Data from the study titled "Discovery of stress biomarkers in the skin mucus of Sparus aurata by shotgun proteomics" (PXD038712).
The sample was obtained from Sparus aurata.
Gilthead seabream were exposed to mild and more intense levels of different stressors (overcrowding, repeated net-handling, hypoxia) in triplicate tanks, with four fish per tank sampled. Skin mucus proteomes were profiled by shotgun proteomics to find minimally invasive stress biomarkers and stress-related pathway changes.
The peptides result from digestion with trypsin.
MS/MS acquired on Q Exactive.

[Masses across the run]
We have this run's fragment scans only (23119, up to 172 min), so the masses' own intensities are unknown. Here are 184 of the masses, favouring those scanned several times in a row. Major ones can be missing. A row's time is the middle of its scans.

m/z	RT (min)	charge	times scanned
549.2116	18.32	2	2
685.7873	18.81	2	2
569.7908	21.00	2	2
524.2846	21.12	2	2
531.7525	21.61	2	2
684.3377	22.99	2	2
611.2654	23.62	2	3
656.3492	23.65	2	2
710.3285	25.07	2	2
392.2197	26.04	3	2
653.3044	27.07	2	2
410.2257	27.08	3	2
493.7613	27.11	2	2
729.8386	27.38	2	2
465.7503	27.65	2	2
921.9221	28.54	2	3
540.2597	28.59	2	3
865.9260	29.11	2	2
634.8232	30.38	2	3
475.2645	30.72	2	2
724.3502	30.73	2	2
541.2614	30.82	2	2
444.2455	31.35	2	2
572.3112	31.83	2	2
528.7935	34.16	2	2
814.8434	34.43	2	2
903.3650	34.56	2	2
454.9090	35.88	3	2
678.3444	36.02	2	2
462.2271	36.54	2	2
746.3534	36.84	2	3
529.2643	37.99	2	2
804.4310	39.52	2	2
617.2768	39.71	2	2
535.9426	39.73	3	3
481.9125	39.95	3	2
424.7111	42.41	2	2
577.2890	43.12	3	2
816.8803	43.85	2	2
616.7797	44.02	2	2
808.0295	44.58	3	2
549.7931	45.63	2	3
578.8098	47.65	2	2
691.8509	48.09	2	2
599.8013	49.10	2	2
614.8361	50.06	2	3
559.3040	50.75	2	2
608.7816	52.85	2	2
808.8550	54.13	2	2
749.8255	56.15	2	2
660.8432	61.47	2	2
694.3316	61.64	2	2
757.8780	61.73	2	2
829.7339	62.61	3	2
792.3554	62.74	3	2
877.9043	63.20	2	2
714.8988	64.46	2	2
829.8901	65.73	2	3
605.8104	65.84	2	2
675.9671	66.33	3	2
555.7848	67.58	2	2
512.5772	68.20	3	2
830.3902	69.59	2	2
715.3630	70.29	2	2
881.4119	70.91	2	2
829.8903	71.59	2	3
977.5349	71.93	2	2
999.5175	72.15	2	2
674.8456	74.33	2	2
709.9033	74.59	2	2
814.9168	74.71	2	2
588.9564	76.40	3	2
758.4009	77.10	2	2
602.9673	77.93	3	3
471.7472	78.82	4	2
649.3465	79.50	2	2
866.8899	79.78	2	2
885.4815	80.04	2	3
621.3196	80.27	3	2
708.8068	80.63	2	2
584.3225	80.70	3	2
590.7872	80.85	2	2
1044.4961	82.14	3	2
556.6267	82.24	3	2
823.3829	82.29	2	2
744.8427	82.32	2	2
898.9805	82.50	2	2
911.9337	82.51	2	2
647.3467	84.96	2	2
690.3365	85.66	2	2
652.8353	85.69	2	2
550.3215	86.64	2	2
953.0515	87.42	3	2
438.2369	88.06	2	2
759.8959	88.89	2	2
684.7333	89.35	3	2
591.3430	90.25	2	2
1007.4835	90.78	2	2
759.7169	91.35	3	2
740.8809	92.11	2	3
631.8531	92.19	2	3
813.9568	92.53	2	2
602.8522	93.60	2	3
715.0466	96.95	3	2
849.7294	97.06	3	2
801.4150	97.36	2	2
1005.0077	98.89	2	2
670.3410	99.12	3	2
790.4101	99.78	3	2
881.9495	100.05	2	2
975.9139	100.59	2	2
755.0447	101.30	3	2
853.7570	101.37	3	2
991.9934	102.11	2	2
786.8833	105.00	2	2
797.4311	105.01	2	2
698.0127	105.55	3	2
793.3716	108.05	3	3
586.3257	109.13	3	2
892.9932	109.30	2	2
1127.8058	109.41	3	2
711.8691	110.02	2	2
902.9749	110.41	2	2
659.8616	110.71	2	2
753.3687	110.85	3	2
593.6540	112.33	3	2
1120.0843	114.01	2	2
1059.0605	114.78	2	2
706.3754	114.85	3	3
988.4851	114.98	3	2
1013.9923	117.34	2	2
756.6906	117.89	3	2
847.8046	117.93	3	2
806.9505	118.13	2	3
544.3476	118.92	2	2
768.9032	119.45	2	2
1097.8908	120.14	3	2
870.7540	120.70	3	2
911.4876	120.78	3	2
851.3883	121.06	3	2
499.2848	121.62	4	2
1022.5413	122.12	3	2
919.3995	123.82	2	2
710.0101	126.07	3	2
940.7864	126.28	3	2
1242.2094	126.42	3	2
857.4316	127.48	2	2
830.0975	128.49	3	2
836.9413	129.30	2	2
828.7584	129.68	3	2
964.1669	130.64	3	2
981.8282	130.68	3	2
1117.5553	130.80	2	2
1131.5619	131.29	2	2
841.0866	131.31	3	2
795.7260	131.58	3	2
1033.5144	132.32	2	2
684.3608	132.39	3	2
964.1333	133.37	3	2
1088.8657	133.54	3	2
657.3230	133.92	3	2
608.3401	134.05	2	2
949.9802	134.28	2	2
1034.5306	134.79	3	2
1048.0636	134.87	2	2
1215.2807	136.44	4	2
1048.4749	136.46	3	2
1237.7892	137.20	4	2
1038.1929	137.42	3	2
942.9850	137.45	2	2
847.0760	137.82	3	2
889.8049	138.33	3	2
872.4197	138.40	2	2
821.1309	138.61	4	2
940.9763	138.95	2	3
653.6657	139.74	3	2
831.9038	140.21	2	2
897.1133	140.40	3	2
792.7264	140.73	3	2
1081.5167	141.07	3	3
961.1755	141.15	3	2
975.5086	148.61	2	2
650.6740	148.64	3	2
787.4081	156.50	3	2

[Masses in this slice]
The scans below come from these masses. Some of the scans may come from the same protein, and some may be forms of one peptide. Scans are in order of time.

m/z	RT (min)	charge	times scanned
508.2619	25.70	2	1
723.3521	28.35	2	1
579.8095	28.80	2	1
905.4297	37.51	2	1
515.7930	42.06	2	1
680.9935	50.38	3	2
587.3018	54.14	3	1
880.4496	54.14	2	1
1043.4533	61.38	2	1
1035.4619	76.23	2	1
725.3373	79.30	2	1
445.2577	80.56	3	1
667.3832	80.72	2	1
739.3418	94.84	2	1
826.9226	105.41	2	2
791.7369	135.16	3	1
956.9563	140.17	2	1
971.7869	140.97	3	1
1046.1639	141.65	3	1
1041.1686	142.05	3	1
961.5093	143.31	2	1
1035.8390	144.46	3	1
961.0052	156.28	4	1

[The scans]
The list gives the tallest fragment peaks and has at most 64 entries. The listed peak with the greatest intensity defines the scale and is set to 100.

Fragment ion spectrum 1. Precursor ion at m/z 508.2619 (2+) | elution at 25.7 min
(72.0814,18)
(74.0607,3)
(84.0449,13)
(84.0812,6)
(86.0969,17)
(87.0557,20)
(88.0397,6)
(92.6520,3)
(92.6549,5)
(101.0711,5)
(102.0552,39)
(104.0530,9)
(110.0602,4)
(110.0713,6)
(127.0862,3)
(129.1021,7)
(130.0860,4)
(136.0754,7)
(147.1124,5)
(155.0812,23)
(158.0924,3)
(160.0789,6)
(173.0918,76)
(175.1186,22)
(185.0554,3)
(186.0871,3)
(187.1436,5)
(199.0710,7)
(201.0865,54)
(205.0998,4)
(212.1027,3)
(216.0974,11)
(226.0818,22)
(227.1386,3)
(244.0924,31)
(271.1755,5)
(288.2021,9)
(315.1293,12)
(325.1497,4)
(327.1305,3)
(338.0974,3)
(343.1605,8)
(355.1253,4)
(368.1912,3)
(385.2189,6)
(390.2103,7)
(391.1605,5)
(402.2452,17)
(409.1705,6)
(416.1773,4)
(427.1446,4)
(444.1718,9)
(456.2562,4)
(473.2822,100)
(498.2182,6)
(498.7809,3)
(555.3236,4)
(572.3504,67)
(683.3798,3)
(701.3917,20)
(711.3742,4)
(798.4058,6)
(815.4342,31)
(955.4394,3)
Match: AENEVANLR - near certain
From: Periplakin (PPL, A0A671V0I1)
Fragment annotation: {"y1 +R": 175.1186, "y2 +L": 288.2021, "y3 +N": 402.2452, "y4 +A": 473.2822, "y5 +V": 572.3504, "y6 +E": 701.3917, "y7 +N": 815.4342, "b2 +AE": 201.0865, "b3 +N": 315.1293, "b4 +E": 444.1718, "y1-NH3": 158.0924, "y2-NH3": 271.1755, "y3-NH3": 385.2189, "y4-NH3": 456.2562, "y5-NH3": 555.3236, "y6-H2O": 683.3798, "y7-NH3": 798.4058, "b4-NH3": 427.1446, "a2": 173.0918, "a4": 416.1773, "AN internal": 186.0871, "EN-CO internal": 216.0974, "EN-H2O internal": 226.0818, "EN internal": 244.0924, "NEV-H2O internal": 325.1497, "NEV internal": 343.1605, "immonium V": 72.0814, "immonium E-H2O": 84.0449, "immonium L/I": 86.0969, "immonium N": 87.0557, "immonium E": 102.0552}

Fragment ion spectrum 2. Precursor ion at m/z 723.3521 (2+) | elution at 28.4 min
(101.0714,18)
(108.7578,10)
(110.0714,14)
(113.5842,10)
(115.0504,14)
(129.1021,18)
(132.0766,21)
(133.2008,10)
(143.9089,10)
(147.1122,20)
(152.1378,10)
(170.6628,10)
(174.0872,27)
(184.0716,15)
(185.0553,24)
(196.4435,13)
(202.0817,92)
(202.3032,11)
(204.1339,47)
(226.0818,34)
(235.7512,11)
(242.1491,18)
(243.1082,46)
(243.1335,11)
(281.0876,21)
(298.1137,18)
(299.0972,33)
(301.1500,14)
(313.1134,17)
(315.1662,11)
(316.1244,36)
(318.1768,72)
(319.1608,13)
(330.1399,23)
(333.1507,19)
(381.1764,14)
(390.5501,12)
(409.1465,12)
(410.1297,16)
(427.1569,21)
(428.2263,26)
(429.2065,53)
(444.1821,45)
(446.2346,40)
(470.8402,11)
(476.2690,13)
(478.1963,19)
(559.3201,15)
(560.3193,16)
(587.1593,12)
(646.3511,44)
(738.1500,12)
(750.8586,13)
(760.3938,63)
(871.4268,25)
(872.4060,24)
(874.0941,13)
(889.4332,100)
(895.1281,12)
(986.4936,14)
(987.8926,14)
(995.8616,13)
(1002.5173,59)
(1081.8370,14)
Match: NSNQLENSIQNGK - near certain
From: Periplakin (PPL, A0A671V0I1)
Fragment annotation: {"y1 +K": 147.1122, "y2 +G": 204.1339, "y3 +N": 318.1768, "y4 +Q": 446.2346, "y5 +I": 559.3201, "y6 +S": 646.3511, "y7 +N": 760.3938, "y8 +E": 889.4332, "y9 +L": 1002.5173, "b2 +NS": 202.0817, "b3 +N": 316.1244, "b4 +Q": 444.1821, "y1-H2O": 129.1021, "y3-NH3": 301.1500, "y4-H2O": 428.2263, "y4-NH3": 429.2065, "y6-NH3++": 315.1662, "y8-H2O": 871.4268, "y8-NH3": 872.4060, "b2-H2O": 184.0716, "b2-NH3": 185.0553, "b3-H2O": 298.1137, "b3-NH3": 299.0972, "b4-NH3": 427.1569, "a2": 174.0872, "QL internal": 242.1491, "NQ internal": 243.1082, "LE internal": 243.1335, "SNQ internal": 330.1399, "immonium Q": 101.0714}

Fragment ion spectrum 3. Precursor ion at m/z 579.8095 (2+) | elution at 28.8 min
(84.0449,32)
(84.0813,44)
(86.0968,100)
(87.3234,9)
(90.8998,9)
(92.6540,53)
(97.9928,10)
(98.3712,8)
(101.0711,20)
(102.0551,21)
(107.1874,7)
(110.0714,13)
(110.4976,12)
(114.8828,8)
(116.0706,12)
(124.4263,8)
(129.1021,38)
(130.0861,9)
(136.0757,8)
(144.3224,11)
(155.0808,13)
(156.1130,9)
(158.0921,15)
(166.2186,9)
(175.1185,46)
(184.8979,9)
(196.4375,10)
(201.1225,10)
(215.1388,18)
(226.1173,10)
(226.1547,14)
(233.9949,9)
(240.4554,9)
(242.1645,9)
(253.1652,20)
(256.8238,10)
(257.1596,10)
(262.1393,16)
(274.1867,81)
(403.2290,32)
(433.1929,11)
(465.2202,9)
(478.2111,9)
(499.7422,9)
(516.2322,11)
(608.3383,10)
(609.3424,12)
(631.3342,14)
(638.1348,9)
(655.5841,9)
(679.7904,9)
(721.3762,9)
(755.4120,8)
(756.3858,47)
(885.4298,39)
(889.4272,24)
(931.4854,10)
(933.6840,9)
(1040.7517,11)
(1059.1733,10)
Match: LREELDEVR - near certain
From: Periplakin (PPL, A0A671V0I1)
Fragment annotation: {"y1 +R": 175.1185, "y2 +V": 274.1867, "y3 +E": 403.2290, "y5 +LD": 631.3342, "y7 +EE": 889.4272, "b6": 756.3858, "b7 +E": 885.4298, "y1-NH3": 158.0921, "y2-NH3": 257.1596, "b2-NH3": 253.1652, "immonium E-H2O": 84.0449, "immonium L/I": 86.0968, "immonium E": 102.0551}

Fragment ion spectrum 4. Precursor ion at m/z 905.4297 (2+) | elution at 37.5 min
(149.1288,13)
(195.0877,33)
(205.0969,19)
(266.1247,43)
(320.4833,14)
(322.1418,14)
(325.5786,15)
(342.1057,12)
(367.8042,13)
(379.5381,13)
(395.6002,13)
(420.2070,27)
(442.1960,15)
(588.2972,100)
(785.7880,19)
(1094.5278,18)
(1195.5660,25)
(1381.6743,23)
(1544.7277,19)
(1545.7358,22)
Match: GHAYSVTGAETVNYQGR - very likely
From: calpain-2 (LOC115597148, A0A671YQ70)
Fragment annotation: {"y10": 1094.5278, "y11 +T": 1195.5660, "y13 +SV": 1381.6743, "y14 +Y": 1544.7277, "b2 +GH": 195.0877, "b3 +A": 266.1247, "AYS internal": 322.1418, "y14 isotope": 1545.7358}

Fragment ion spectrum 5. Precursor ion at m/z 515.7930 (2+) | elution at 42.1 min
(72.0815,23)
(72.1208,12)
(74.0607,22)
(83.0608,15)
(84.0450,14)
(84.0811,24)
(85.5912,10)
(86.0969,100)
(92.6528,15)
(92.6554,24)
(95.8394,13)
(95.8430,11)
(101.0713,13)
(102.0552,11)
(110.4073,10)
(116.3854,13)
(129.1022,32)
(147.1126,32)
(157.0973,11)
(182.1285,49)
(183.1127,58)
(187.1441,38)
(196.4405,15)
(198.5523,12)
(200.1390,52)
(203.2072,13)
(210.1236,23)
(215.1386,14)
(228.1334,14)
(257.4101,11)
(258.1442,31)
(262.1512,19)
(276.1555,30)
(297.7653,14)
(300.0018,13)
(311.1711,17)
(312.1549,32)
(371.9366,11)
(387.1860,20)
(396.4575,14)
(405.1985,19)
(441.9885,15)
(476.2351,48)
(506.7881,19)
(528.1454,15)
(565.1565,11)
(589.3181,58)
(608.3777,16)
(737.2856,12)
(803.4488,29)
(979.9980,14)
Match: QVTLLAEEK - near certain
From: Periplakin (PPL, A0A671V0I1)
Fragment annotation: {"y1 +K": 147.1126, "y2 +E": 276.1555, "y3 +E": 405.1985, "y4 +A": 476.2351, "y5 +L": 589.3181, "y7 +TL": 803.4488, "b2 +QV": 228.1334, "y1-H2O": 129.1022, "y2-H2O": 258.1442, "y3-H2O": 387.1860, "b2-H2O": 210.1236, "b3-H2O": 311.1711, "b3-NH3": 312.1549, "b6-H2O": 608.3777, "a1": 101.0713, "a2": 200.1390, "parent-H2O++": 506.7881, "TL-CO internal": 187.1441, "TL internal": 215.1386, "immonium V": 72.0815, "immonium T": 74.0607, "immonium E-H2O": 84.0450, "immonium K-NH3": 84.0811, "immonium L/I": 86.0969, "immonium E": 102.0552}

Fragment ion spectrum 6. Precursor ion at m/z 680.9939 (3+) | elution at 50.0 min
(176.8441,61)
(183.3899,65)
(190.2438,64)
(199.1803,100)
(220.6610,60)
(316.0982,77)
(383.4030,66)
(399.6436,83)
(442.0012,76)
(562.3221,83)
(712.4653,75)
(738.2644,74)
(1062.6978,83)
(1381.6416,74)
Match: VVLKNYQEMVVEGC(cam)GC(cam)R - toss-up
From: Bone morphogenetic protein 4 (BMP4, A0A671UXF6), if the peptide is right
Fragment annotation: {"y6": 738.2644, "b4++": 220.6610}

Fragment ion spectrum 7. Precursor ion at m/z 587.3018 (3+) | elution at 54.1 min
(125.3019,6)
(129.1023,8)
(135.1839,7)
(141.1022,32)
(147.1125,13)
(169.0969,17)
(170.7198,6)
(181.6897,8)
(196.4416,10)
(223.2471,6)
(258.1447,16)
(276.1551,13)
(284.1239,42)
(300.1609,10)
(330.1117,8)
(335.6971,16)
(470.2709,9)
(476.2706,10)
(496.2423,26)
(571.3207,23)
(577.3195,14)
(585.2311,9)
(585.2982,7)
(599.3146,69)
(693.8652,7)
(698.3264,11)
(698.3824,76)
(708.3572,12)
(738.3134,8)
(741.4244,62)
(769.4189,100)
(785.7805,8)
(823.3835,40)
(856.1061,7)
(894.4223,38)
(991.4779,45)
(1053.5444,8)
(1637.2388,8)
Match: LAREEVAPADMTSLEK - near certain
From: Periplakin (PPL, A0A671V0I1)
Fragment annotation: {"y1 +K": 147.1125, "y2 +E": 276.1551, "y4 +SL": 476.2706, "y5 +T": 577.3195, "y6 +M": 708.3572, "y7 +D": 823.3835, "y8 +A": 894.4223, "y9 +P": 991.4779, "y9++": 496.2423, "b4": 470.2709, "b5 +E": 599.3146, "b5++": 300.1609, "b6 +V": 698.3824, "b7 +A": 769.4189, "y1-H2O": 129.1023, "y2-H2O": 258.1447, "a5": 571.3207, "a7": 741.4244, "AP-CO internal": 141.1022, "AP internal": 169.0969, "PAD internal": 284.1239}

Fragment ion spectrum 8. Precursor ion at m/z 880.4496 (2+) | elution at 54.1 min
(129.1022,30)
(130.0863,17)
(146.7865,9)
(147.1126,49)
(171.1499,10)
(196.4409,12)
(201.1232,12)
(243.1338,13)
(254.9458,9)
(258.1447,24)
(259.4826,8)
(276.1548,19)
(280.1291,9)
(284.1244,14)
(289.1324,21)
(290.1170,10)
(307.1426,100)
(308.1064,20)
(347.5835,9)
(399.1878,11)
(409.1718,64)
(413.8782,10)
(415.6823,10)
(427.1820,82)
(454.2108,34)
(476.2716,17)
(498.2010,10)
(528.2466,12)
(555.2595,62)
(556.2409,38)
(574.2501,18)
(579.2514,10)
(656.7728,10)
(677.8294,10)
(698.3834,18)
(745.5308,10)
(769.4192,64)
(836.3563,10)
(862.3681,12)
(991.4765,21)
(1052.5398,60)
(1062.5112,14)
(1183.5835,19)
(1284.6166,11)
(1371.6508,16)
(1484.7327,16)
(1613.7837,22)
The same neutral mass as scan 7, in a different charge state and at about the same time. Shared peaks include scan 7's b6, b7, y1, y2, y4 and y9.
Match: LAREEVAPADMTSLEK - near certain
From: Periplakin (PPL, A0A671V0I1)
Fragment annotation: {"y1 +K": 147.1126, "y2 +E": 276.1548, "y4 +SL": 476.2716, "y9": 991.4765, "y10 +A": 1062.5112, "b6": 698.3834, "b7 +A": 769.4192, "b10 +PAD": 1052.5398, "b11 +M": 1183.5835, "b12 +T": 1284.6166, "b13 +S": 1371.6508, "b14 +L": 1484.7327, "b15 +E": 1613.7837, "y1-H2O": 129.1022, "y1-NH3": 130.0863, "y2-H2O": 258.1447, "PAD internal": 284.1244}

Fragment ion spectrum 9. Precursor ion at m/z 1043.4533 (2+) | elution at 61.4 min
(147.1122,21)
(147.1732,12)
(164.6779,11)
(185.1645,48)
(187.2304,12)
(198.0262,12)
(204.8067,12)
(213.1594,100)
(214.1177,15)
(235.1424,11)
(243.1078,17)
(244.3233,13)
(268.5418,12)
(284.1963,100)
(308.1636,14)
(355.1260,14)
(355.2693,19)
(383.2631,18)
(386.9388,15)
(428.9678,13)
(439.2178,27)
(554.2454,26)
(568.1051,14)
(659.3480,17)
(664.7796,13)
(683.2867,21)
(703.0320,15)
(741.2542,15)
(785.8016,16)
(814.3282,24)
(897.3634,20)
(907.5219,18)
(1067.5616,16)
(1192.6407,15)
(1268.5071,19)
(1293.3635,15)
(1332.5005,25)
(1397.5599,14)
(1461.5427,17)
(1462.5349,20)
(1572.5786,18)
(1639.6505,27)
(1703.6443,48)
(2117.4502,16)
Match: VLAVNQENEQM(ox)MEDYEK - very likely
From: Actinin alpha 4 (ACTN4, A0A671WKF9)
Fragment annotation: {"y1 +K": 147.1122, "y3 +YE": 439.2178, "y4 +D": 554.2454, "y5 +E": 683.2867, "y6 +M": 814.3282, "y10": 1332.5005, "y11 +E": 1461.5427, "y13 +NQ": 1703.6443, "b2 +VL": 213.1594, "b3 +A": 284.1963, "b4 +V": 383.2631, "y7-CH4SO": 897.3634, "y10-CH4SO": 1268.5071, "y12-NH3": 1572.5786, "y13-CH4SO": 1639.6505, "a2": 185.1645, "a4": 355.2693, "VN internal": 214.1177, "NQ internal": 243.1078, "y11 isotope": 1462.5349}

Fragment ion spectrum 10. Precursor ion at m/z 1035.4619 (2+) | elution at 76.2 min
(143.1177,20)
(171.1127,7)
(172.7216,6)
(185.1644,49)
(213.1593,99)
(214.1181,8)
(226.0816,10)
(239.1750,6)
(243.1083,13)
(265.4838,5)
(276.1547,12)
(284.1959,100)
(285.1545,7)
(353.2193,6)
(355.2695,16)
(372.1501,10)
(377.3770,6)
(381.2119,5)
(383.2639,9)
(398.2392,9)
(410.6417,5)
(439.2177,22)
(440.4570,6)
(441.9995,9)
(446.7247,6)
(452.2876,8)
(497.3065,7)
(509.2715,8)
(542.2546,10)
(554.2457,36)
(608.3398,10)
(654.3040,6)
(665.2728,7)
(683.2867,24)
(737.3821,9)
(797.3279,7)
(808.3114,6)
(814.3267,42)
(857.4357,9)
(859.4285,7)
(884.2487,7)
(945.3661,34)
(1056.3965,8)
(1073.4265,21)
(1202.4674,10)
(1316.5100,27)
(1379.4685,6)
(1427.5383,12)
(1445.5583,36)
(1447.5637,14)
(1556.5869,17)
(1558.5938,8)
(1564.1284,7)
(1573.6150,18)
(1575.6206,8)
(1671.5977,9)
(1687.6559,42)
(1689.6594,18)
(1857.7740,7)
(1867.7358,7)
Compared with scan 9, the neutral mass is about 15.98 Da lighter. Shared peaks include that scan's b2, b3, b4, y3, y4, y5 and y6. Moved by the same mass: scan 9's y10 to 1316.5100, y11 to 1445.5583, y13 to 1687.6559.
Match: VLAVNQENEQMMEDYEK - near certain
From: Actinin alpha 4 (ACTN4, A0A671WKF9)
Fragment annotation: {"y2 +EK": 276.1547, "y3 +Y": 439.2177, "y4 +D": 554.2457, "y5 +E": 683.2867, "y6 +M": 814.3267, "y7 +M": 945.3661, "y8 +Q": 1073.4265, "y9 +E": 1202.4674, "y10 +N": 1316.5100, "y11 +E": 1445.5583, "y12 +Q": 1573.6150, "y13 +N": 1687.6559, "y15 +AV": 1857.7740, "b2 +VL": 213.1593, "b3 +A": 284.1959, "b4 +V": 383.2639, "b5 +N": 497.3065, "y5-H2O": 665.2728, "y8-NH3": 1056.3965, "y11-H2O": 1427.5383, "y12-NH3": 1556.5869, "b6-NH3": 608.3398, "b7-NH3": 737.3821, "a2": 185.1644, "a4": 355.2695, "AV-CO internal": 143.1177, "AV internal": 171.1127, "VN internal": 214.1181, "NQ internal": 243.1083, "AVN internal": 285.1545, "NQE internal": 372.1501, "LAVN internal": 398.2392}

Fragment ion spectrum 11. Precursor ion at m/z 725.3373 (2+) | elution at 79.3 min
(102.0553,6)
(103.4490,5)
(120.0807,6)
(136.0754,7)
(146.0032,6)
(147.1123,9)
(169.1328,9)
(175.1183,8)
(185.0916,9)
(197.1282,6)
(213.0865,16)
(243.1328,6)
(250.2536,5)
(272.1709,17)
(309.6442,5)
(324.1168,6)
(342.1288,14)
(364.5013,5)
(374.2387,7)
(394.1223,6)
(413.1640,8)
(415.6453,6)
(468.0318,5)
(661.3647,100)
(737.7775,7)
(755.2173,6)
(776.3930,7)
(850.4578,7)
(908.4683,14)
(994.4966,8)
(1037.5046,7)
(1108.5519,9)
Match: DPEAEYEIENLK - near certain
From: Periplakin (PPL, A0A671V0I1)
Fragment annotation: {"y1 +K": 147.1123, "y3 +NL": 374.2387, "y7": 908.4683, "y8 +E": 1037.5046, "y9 +A": 1108.5519, "b2 +DP": 213.0865, "b3 +E": 342.1288, "b4 +A": 413.1640, "b3-H2O": 324.1168, "a2": 185.0916, "immonium E": 102.0553, "immonium Y": 136.0754}

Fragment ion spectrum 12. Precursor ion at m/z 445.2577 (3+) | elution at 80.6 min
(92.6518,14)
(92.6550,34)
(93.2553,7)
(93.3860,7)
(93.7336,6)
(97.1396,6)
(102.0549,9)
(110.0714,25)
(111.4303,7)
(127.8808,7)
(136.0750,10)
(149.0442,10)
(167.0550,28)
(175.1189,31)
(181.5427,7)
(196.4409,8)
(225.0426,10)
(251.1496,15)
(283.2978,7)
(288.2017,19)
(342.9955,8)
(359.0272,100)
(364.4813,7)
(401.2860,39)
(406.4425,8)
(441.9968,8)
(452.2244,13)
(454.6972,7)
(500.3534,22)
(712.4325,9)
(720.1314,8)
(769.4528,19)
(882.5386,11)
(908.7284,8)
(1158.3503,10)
Match: SNIHLGPDVLLR - near certain
From: a variant or close relative of calpain-2 (LOC115597148, A0A671YQ70)
Fragment annotation: {"y1 +R": 175.1189, "y2 +L": 288.2017, "y3 +L": 401.2860, "y4 +V": 500.3534, "y6 +PD": 712.4325, "y7 +G": 769.4528, "y8 +L": 882.5386, "b4": 452.2244, "immonium H": 110.0714}

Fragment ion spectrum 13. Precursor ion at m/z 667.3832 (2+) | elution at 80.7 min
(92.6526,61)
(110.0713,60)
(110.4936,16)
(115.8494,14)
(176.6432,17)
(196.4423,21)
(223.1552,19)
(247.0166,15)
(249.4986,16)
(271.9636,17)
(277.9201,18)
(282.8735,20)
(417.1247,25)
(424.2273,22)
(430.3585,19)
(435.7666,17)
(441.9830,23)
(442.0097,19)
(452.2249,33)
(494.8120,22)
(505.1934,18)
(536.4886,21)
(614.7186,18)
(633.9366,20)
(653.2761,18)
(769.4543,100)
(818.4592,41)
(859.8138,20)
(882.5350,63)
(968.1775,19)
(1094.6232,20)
Same neutral mass as scan 12, in a different charge state and at about the same time. The peaks in common include that scan's b4, y7 and y8.
Match: SNIHLGPDVLLR - toss-up
From: a variant or close relative of calpain-2 (LOC115597148, A0A671YQ70), if the peptide is right
Fragment annotation: {"y7": 769.4543, "y8 +L": 882.5350, "b4": 452.2249, "a4": 424.2273, "immonium H": 110.0713}

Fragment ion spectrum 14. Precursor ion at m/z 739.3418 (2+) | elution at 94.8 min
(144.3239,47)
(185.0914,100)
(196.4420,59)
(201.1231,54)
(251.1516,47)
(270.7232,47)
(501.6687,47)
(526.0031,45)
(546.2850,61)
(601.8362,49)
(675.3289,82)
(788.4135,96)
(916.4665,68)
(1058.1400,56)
Match: ADLDM(ox)QLEELER - very likely
From: Periplakin (PPL, A0A671V0I1)
Fragment annotation: {"y4": 546.2850, "y5 +E": 675.3289, "y6 +L": 788.4135, "y7 +Q": 916.4665}

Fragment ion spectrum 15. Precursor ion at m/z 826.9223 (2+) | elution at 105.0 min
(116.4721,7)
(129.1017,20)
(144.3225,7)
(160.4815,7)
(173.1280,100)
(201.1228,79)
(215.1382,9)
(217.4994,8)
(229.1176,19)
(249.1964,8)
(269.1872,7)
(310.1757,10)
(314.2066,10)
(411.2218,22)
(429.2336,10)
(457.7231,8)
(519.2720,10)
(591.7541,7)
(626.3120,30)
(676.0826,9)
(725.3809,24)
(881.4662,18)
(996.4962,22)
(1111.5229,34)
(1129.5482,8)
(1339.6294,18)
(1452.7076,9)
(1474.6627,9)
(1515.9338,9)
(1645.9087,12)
Match: SILDLDDGVVSQTYK - near certain
From: Periplakin (PPL, A0A671V0I1)
Fragment annotation: {"y2 +YK": 310.1757, "y3 +T": 411.2218, "y5 +SQ": 626.3120, "y6 +V": 725.3809, "y8 +GV": 881.4662, "y9 +D": 996.4962, "y10 +D": 1111.5229, "y12 +DL": 1339.6294, "y13 +L": 1452.7076, "b2 +SI": 201.1228, "b3 +L": 314.2066, "b4 +D": 429.2336, "y1-H2O": 129.1017, "a2": 173.1280, "LD internal": 229.1176}

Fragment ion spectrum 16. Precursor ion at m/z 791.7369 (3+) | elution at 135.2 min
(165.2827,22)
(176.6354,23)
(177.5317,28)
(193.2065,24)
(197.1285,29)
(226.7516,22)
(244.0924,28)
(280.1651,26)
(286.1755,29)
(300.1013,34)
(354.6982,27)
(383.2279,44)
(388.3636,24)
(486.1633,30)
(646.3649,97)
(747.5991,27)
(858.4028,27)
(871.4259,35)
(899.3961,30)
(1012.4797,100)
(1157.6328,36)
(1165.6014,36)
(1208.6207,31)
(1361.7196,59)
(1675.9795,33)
Match: HN(deam)GAQNLYIPVTMSSIPVFQR - toss-up; HNGAQN(deam)LYIPVTMSSIPVFQR - long shot
From: Neutral alpha-glucosidase AB (GANAB, A0A671WPC5), if the peptide is right
Fragment annotation under the best match: {"y5": 646.3649, "y10": 1165.6014, "y12 +PV": 1361.7196, "b8": 899.3961, "b9 +I": 1012.4797, "N(deam)GA internal": 244.0924}

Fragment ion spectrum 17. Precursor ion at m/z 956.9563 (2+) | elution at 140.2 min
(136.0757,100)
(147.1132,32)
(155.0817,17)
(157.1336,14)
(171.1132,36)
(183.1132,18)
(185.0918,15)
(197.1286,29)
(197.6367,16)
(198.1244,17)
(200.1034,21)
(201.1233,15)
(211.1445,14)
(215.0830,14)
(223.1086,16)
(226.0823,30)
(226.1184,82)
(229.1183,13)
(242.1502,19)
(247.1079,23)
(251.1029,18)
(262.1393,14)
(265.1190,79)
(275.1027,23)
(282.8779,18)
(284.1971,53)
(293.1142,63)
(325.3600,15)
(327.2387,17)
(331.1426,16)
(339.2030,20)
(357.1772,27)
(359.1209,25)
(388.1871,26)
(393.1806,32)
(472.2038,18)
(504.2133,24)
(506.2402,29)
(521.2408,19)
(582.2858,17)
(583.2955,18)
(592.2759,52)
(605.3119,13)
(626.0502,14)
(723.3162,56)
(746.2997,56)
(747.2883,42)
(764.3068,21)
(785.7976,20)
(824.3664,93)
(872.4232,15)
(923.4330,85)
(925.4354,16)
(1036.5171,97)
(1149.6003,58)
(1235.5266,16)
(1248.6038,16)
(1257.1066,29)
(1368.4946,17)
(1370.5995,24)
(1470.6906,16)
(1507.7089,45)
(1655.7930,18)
Match: EYIDNEILVTMAQMDK - near certain
From: protein-serine/threonine phosphatase (SSH3, A0A671WYH6)
Fragment annotation: {"y1 +K": 147.1132, "y2 +D": 262.1393, "y3 +M": 393.1806, "y4 +Q": 521.2408, "y5 +A": 592.2759, "y6 +M": 723.3162, "y7 +T": 824.3664, "y8 +V": 923.4330, "y9 +L": 1036.5171, "y10 +I": 1149.6003, "y13 +DNE": 1507.7089, "b2 +EY": 293.1142, "b6": 764.3068, "y4-NH3": 504.2133, "b2-H2O": 275.1027, "b3-H2O": 388.1871, "b6-H2O": 746.2997, "b6-NH3": 747.2883, "a2": 265.1190, "VT-H2O internal": 183.1132, "AQ internal": 200.1034, "VT internal": 201.1233, "ID internal": 229.1183, "MAQ internal": 331.1426, "NEI internal": 357.1772, "DNE internal": 359.1209, "IDNE internal": 472.2038, "immonium Y": 136.0757}

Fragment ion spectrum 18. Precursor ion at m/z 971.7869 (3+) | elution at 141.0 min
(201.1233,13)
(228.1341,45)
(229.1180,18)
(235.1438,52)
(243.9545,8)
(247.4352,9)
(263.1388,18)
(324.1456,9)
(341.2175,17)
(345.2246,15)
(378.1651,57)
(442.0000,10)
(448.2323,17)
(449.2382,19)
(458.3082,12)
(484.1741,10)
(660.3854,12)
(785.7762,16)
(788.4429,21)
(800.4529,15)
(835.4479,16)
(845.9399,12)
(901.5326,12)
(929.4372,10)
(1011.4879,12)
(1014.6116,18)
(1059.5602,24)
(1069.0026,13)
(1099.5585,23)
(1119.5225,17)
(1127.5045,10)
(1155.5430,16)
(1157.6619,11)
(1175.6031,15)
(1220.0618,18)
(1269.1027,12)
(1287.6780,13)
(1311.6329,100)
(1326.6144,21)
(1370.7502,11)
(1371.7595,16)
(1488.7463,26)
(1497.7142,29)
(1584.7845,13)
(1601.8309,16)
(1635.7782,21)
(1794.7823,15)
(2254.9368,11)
Match: VYDVEATDLLC(cam)HWPDTYNFINTAR - very likely
From: protein-serine/threonine phosphatase (SSH3, A0A671WYH6)
Fragment annotation: {"y7": 835.4479, "y9 +TY": 1099.5585, "y11 +PD": 1311.6329, "y12 +W": 1497.7142, "y14 +C(cam)H": 1794.7823, "b2 +VY": 263.1388, "b3 +D": 378.1651, "a2": 235.1438, "C(cam)HW internal": 484.1741}
Probable co-eluting peptide: LNIISNLDC(cam)VNEVIGIR, 2+, precursor 971.53. Ions: b2 228.1341, b3 341.2175, y3 345.2246, y4 458.3082, y9 1059.5602, y11 1287.6780, y13 1488.7463, y14 1601.8309

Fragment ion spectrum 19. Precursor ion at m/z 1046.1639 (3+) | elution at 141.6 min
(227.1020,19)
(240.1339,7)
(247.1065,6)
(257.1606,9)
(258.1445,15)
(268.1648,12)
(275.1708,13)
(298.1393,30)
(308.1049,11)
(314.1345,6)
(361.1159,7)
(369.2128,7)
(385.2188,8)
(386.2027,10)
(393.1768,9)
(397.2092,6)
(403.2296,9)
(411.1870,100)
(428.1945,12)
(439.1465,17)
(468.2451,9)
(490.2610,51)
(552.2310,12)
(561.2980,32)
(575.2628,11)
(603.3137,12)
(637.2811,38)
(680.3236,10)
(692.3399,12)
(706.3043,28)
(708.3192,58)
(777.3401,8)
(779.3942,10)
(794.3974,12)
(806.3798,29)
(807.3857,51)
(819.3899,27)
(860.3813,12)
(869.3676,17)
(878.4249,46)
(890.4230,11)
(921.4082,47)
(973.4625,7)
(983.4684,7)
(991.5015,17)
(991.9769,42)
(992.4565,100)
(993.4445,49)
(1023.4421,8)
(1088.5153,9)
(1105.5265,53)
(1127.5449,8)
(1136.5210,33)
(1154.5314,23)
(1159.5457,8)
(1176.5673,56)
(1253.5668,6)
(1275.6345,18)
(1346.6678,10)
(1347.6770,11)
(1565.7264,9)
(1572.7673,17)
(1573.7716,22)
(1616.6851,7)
Match: YTAPAVC(cam)FMIPPTDPEAVAIADNMASQQK - near certain
From: Periplakin (PPL, A0A671V0I1)
Fragment annotation: {"y2 +QK": 275.1708, "y3 +Q": 403.2296, "y4 +S": 490.2610, "y5 +A": 561.2980, "y6 +M": 692.3399, "y7 +N": 806.3798, "y8 +D": 921.4082, "y10 +IA": 1105.5265, "y11 +A": 1176.5673, "y12 +V": 1275.6345, "y13 +A": 1346.6678, "y15 +PE": 1572.7673, "y19++": 991.9769, "b6": 603.3137, "b10": 1154.5314, "y2-H2O": 257.1606, "y2-NH3": 258.1445, "y3-H2O": 385.2188, "y3-NH3": 386.2027, "y11-NH3": 1159.5457, "y19-NH3++": 983.4684, "b2-H2O": 247.1065, "b9-H2O": 1023.4421, "b10-H2O": 1136.5210, "PE internal": 227.1020, "APA internal": 240.1339, "PAV internal": 268.1648, "PEA internal": 298.1393, "C(cam)F internal": 308.1049, "PTD internal": 314.1345, "DNM internal": 361.1159, "PEAV internal": 397.2092, "PPTD internal": 411.1870, "PAVC(cam) internal": 428.1945, "C(cam)FM internal": 439.1465, "PEAVA internal": 468.2451, "C(cam)FMI internal": 552.2310, "PAVC(cam)F internal": 575.2628, "PPTDPE internal": 637.2811, "PAVC(cam)FM internal": 706.3043, "y13 isotope": 1347.6770, "y15 isotope": 1573.7716}

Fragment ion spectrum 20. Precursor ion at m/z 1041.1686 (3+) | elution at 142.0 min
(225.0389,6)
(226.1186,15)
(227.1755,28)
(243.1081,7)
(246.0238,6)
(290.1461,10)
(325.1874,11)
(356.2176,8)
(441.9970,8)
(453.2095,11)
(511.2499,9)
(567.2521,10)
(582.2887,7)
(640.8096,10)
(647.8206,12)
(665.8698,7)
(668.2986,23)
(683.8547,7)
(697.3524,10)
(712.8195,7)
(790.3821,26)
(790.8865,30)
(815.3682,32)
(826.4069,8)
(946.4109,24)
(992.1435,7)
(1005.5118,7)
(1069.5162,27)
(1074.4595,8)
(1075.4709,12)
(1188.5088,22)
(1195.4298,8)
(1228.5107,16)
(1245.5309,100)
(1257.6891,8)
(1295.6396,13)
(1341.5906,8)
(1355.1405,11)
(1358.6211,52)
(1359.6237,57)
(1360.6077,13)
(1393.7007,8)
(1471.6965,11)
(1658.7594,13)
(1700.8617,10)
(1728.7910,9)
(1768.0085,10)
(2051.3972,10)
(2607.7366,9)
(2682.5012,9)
Match: LLEMNLM(ox)HAPQVADAILGNQMFTNYDR - toss-up; LLEM(ox)NLMHAPQVADAILGNQMFTNYDR - toss-up
From: Clathrin heavy chain (cltca, A0A671V0B5)
Fragment annotation under the best match: {"y2 +DR": 290.1461, "y3 +Y": 453.2095, "y4 +N": 567.2521, "y5 +T": 668.2986, "y6 +F": 815.3682, "y7 +M": 946.4109, "y8 +Q": 1074.4595, "y9 +N": 1188.5088, "y10 +G": 1245.5309, "y11 +L": 1358.6211, "y12 +I": 1471.6965, "y15 +ADA": 1728.7910, "b2 +LL": 227.1755, "b3 +E": 356.2176, "b9": 1069.5162, "b11++ +PQ": 647.8206, "b12 +V": 1393.7007, "b12++": 697.3524, "b14++ +AD": 790.3821, "y10-NH3": 1228.5107, "y11-NH3": 1341.5906, "b9-CH4SO": 1005.5118, "PQ internal": 226.1186, "NQ internal": 243.1081, "PQV internal": 325.1874, "PQVAD internal": 511.2499, "PQVADA internal": 582.2887, "b14++ isotope": 790.8865, "y11 isotope": 1359.6237}

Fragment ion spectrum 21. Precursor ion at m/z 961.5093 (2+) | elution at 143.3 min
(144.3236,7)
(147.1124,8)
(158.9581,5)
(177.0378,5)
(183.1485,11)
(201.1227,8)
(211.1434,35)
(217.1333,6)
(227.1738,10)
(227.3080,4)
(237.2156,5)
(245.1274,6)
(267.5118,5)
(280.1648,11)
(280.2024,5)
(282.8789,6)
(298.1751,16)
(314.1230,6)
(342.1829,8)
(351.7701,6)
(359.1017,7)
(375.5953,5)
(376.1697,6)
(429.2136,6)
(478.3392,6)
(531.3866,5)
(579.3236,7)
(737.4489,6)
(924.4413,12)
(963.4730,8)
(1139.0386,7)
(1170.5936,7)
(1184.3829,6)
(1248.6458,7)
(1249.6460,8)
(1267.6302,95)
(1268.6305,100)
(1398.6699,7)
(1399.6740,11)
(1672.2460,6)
Match: LLSPLMPFVSEELYQR - very likely
From: Valine--tRNA ligase (VARS1, A0A671YKS2)
Fragment annotation: {"y4": 579.3236, "y7 +SEE": 924.4413, "y10 +PFV": 1267.6302, "y11 +M": 1398.6699, "b2 +LL": 227.1738, "LSP-H2O internal": 280.1648, "LSP internal": 298.1751, "PLM internal": 342.1829, "MPF internal": 376.1697, "SPLM internal": 429.2136, "y10 isotope": 1268.6305, "y11 isotope": 1399.6740}

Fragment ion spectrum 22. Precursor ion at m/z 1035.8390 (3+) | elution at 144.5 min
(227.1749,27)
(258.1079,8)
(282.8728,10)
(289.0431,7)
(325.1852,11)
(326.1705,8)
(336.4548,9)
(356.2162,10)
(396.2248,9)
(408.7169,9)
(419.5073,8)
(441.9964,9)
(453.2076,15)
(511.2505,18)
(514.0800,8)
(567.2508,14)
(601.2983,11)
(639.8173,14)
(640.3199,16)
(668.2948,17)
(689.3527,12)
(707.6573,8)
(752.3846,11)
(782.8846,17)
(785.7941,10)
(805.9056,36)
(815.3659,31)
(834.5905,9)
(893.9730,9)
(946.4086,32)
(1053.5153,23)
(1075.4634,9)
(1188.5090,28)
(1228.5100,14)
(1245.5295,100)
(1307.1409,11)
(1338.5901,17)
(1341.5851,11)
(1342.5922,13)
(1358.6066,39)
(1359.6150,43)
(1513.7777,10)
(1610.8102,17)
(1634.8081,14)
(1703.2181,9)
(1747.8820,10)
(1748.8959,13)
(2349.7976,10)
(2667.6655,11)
Match: LLEMNLMHAPQVADAILGNQMFTNYDR - near certain
From: Clathrin heavy chain (cltca, A0A671V0B5)
Fragment annotation: {"y3 +YDR": 453.2076, "y4 +N": 567.2508, "y5 +T": 668.2948, "y6 +F": 815.3659, "y7 +M": 946.4086, "y9 +NQ": 1188.5090, "y10 +G": 1245.5295, "y11 +L": 1358.6066, "b2 +LL": 227.1749, "b3 +E": 356.2162, "b5 +MN": 601.2983, "b9": 1053.5153, "b11++ +PQ": 639.8173, "b12++ +V": 689.3527, "b15 +ADA": 1634.8081, "b16 +I": 1747.8820, "y10-NH3": 1228.5100, "y11-NH3": 1341.5851, "ADA internal": 258.1079, "PQV internal": 325.1852, "APQV internal": 396.2248, "PQVAD internal": 511.2505, "b11++ isotope": 640.3199, "y11-NH3 isotope": 1342.5922, "y11 isotope": 1359.6150, "b16 isotope": 1748.8959}

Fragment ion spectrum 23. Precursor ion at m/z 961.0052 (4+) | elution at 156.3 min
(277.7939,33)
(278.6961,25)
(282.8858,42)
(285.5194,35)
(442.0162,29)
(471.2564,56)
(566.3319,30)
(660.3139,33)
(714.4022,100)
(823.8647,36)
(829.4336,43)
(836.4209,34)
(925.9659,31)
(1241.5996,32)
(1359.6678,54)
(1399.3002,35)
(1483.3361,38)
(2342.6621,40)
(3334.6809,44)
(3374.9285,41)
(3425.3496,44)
Match: SLGNVIDPLDVITGISLEGLYAQLTDSNLDPIEVEK - toss-up
From: Valine--tRNA ligase (VARS1, A0A671YKS2), if the peptide is right
Fragment annotation: {"y6": 714.4022, "y7 +D": 829.4336, "y12": 1359.6678, "y15++ +AQL": 836.4209, "b5": 471.2564, "y11-NH3": 1241.5996, "b6-H2O": 566.3319}

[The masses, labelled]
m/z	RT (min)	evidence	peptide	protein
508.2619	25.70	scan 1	AENEVANLR	PPL
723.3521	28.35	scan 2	NSNQLENSIQNGK	PPL
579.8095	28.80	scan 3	LREELDEVR	PPL
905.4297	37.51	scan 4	GHAYSVTGAETVNYQGR	calpain-2 (A0A671YQ70)
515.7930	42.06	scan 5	QVTLLAEEK	PPL
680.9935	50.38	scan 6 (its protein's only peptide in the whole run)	VVLKNYQEMVVEGC(cam)GC(cam)R (only a guess)	BMP4, if the peptide is right (rests on one peptide)
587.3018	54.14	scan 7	LAREEVAPADMTSLEK	PPL
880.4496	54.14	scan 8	LAREEVAPADMTSLEK	PPL
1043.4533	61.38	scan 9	VLAVNQENEQM(ox)MEDYEK	ACTN4
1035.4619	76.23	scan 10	VLAVNQENEQMMEDYEK	ACTN4
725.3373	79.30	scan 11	DPEAEYEIENLK	PPL
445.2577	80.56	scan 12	SNIHLGPDVLLR	a variant or close relative of calpain-2 (A0A671YQ70)
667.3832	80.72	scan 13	SNIHLGPDVLLR (uncertain)	a variant or close relative of calpain-2 (A0A671YQ70), if the peptide is right
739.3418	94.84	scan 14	ADLDM(ox)QLEELER	PPL
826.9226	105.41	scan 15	SILDLDDGVVSQTYK	PPL
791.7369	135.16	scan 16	HN(deam)GAQNLYIPVTMSSIPVFQR (only a guess)	GANAB, if the peptide is right
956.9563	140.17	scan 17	EYIDNEILVTMAQMDK	SSH3
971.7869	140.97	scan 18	VYDVEATDLLC(cam)HWPDTYNFINTAR	SSH3
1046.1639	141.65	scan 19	YTAPAVC(cam)FMIPPTDPEAVAIADNMASQQK	PPL
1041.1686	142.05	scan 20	LLEMNLM(ox)HAPQVADAILGNQMFTNYDR (site uncertain)	cltca
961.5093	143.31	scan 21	LLSPLMPFVSEELYQR	VARS1
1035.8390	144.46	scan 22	LLEMNLMHAPQVADAILGNQMFTNYDR	cltca
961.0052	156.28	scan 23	SLGNVIDPLDVITGISLEGLYAQLTDSNLDPIEVEK (uncertain)	VARS1, if the peptide is right

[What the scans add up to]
- Scans 1, 2, 3, 5, 7, 8, 11, 14, 15 and 19: 9 peptides of Periplakin (PPL, A0A671V0I1). These scans cover residues 439-467, 613-625, 635-650, 810-824, 1014-1022, 1038-1046, 1185-1193, 1398-1409 and 1511-1522 of its 1758 residues.
- Scans 4 and 12: 2 peptides of calpain-2 (LOC115597148, A0A671YQ70) or of its close relatives. Scan 13 may belong here too.
- Scans 17 and 18: 2 peptides of protein-serine/threonine phosphatase (SSH3, A0A671WYH6). These scans cover residues 283-298 and 350-373 of its 521 residues.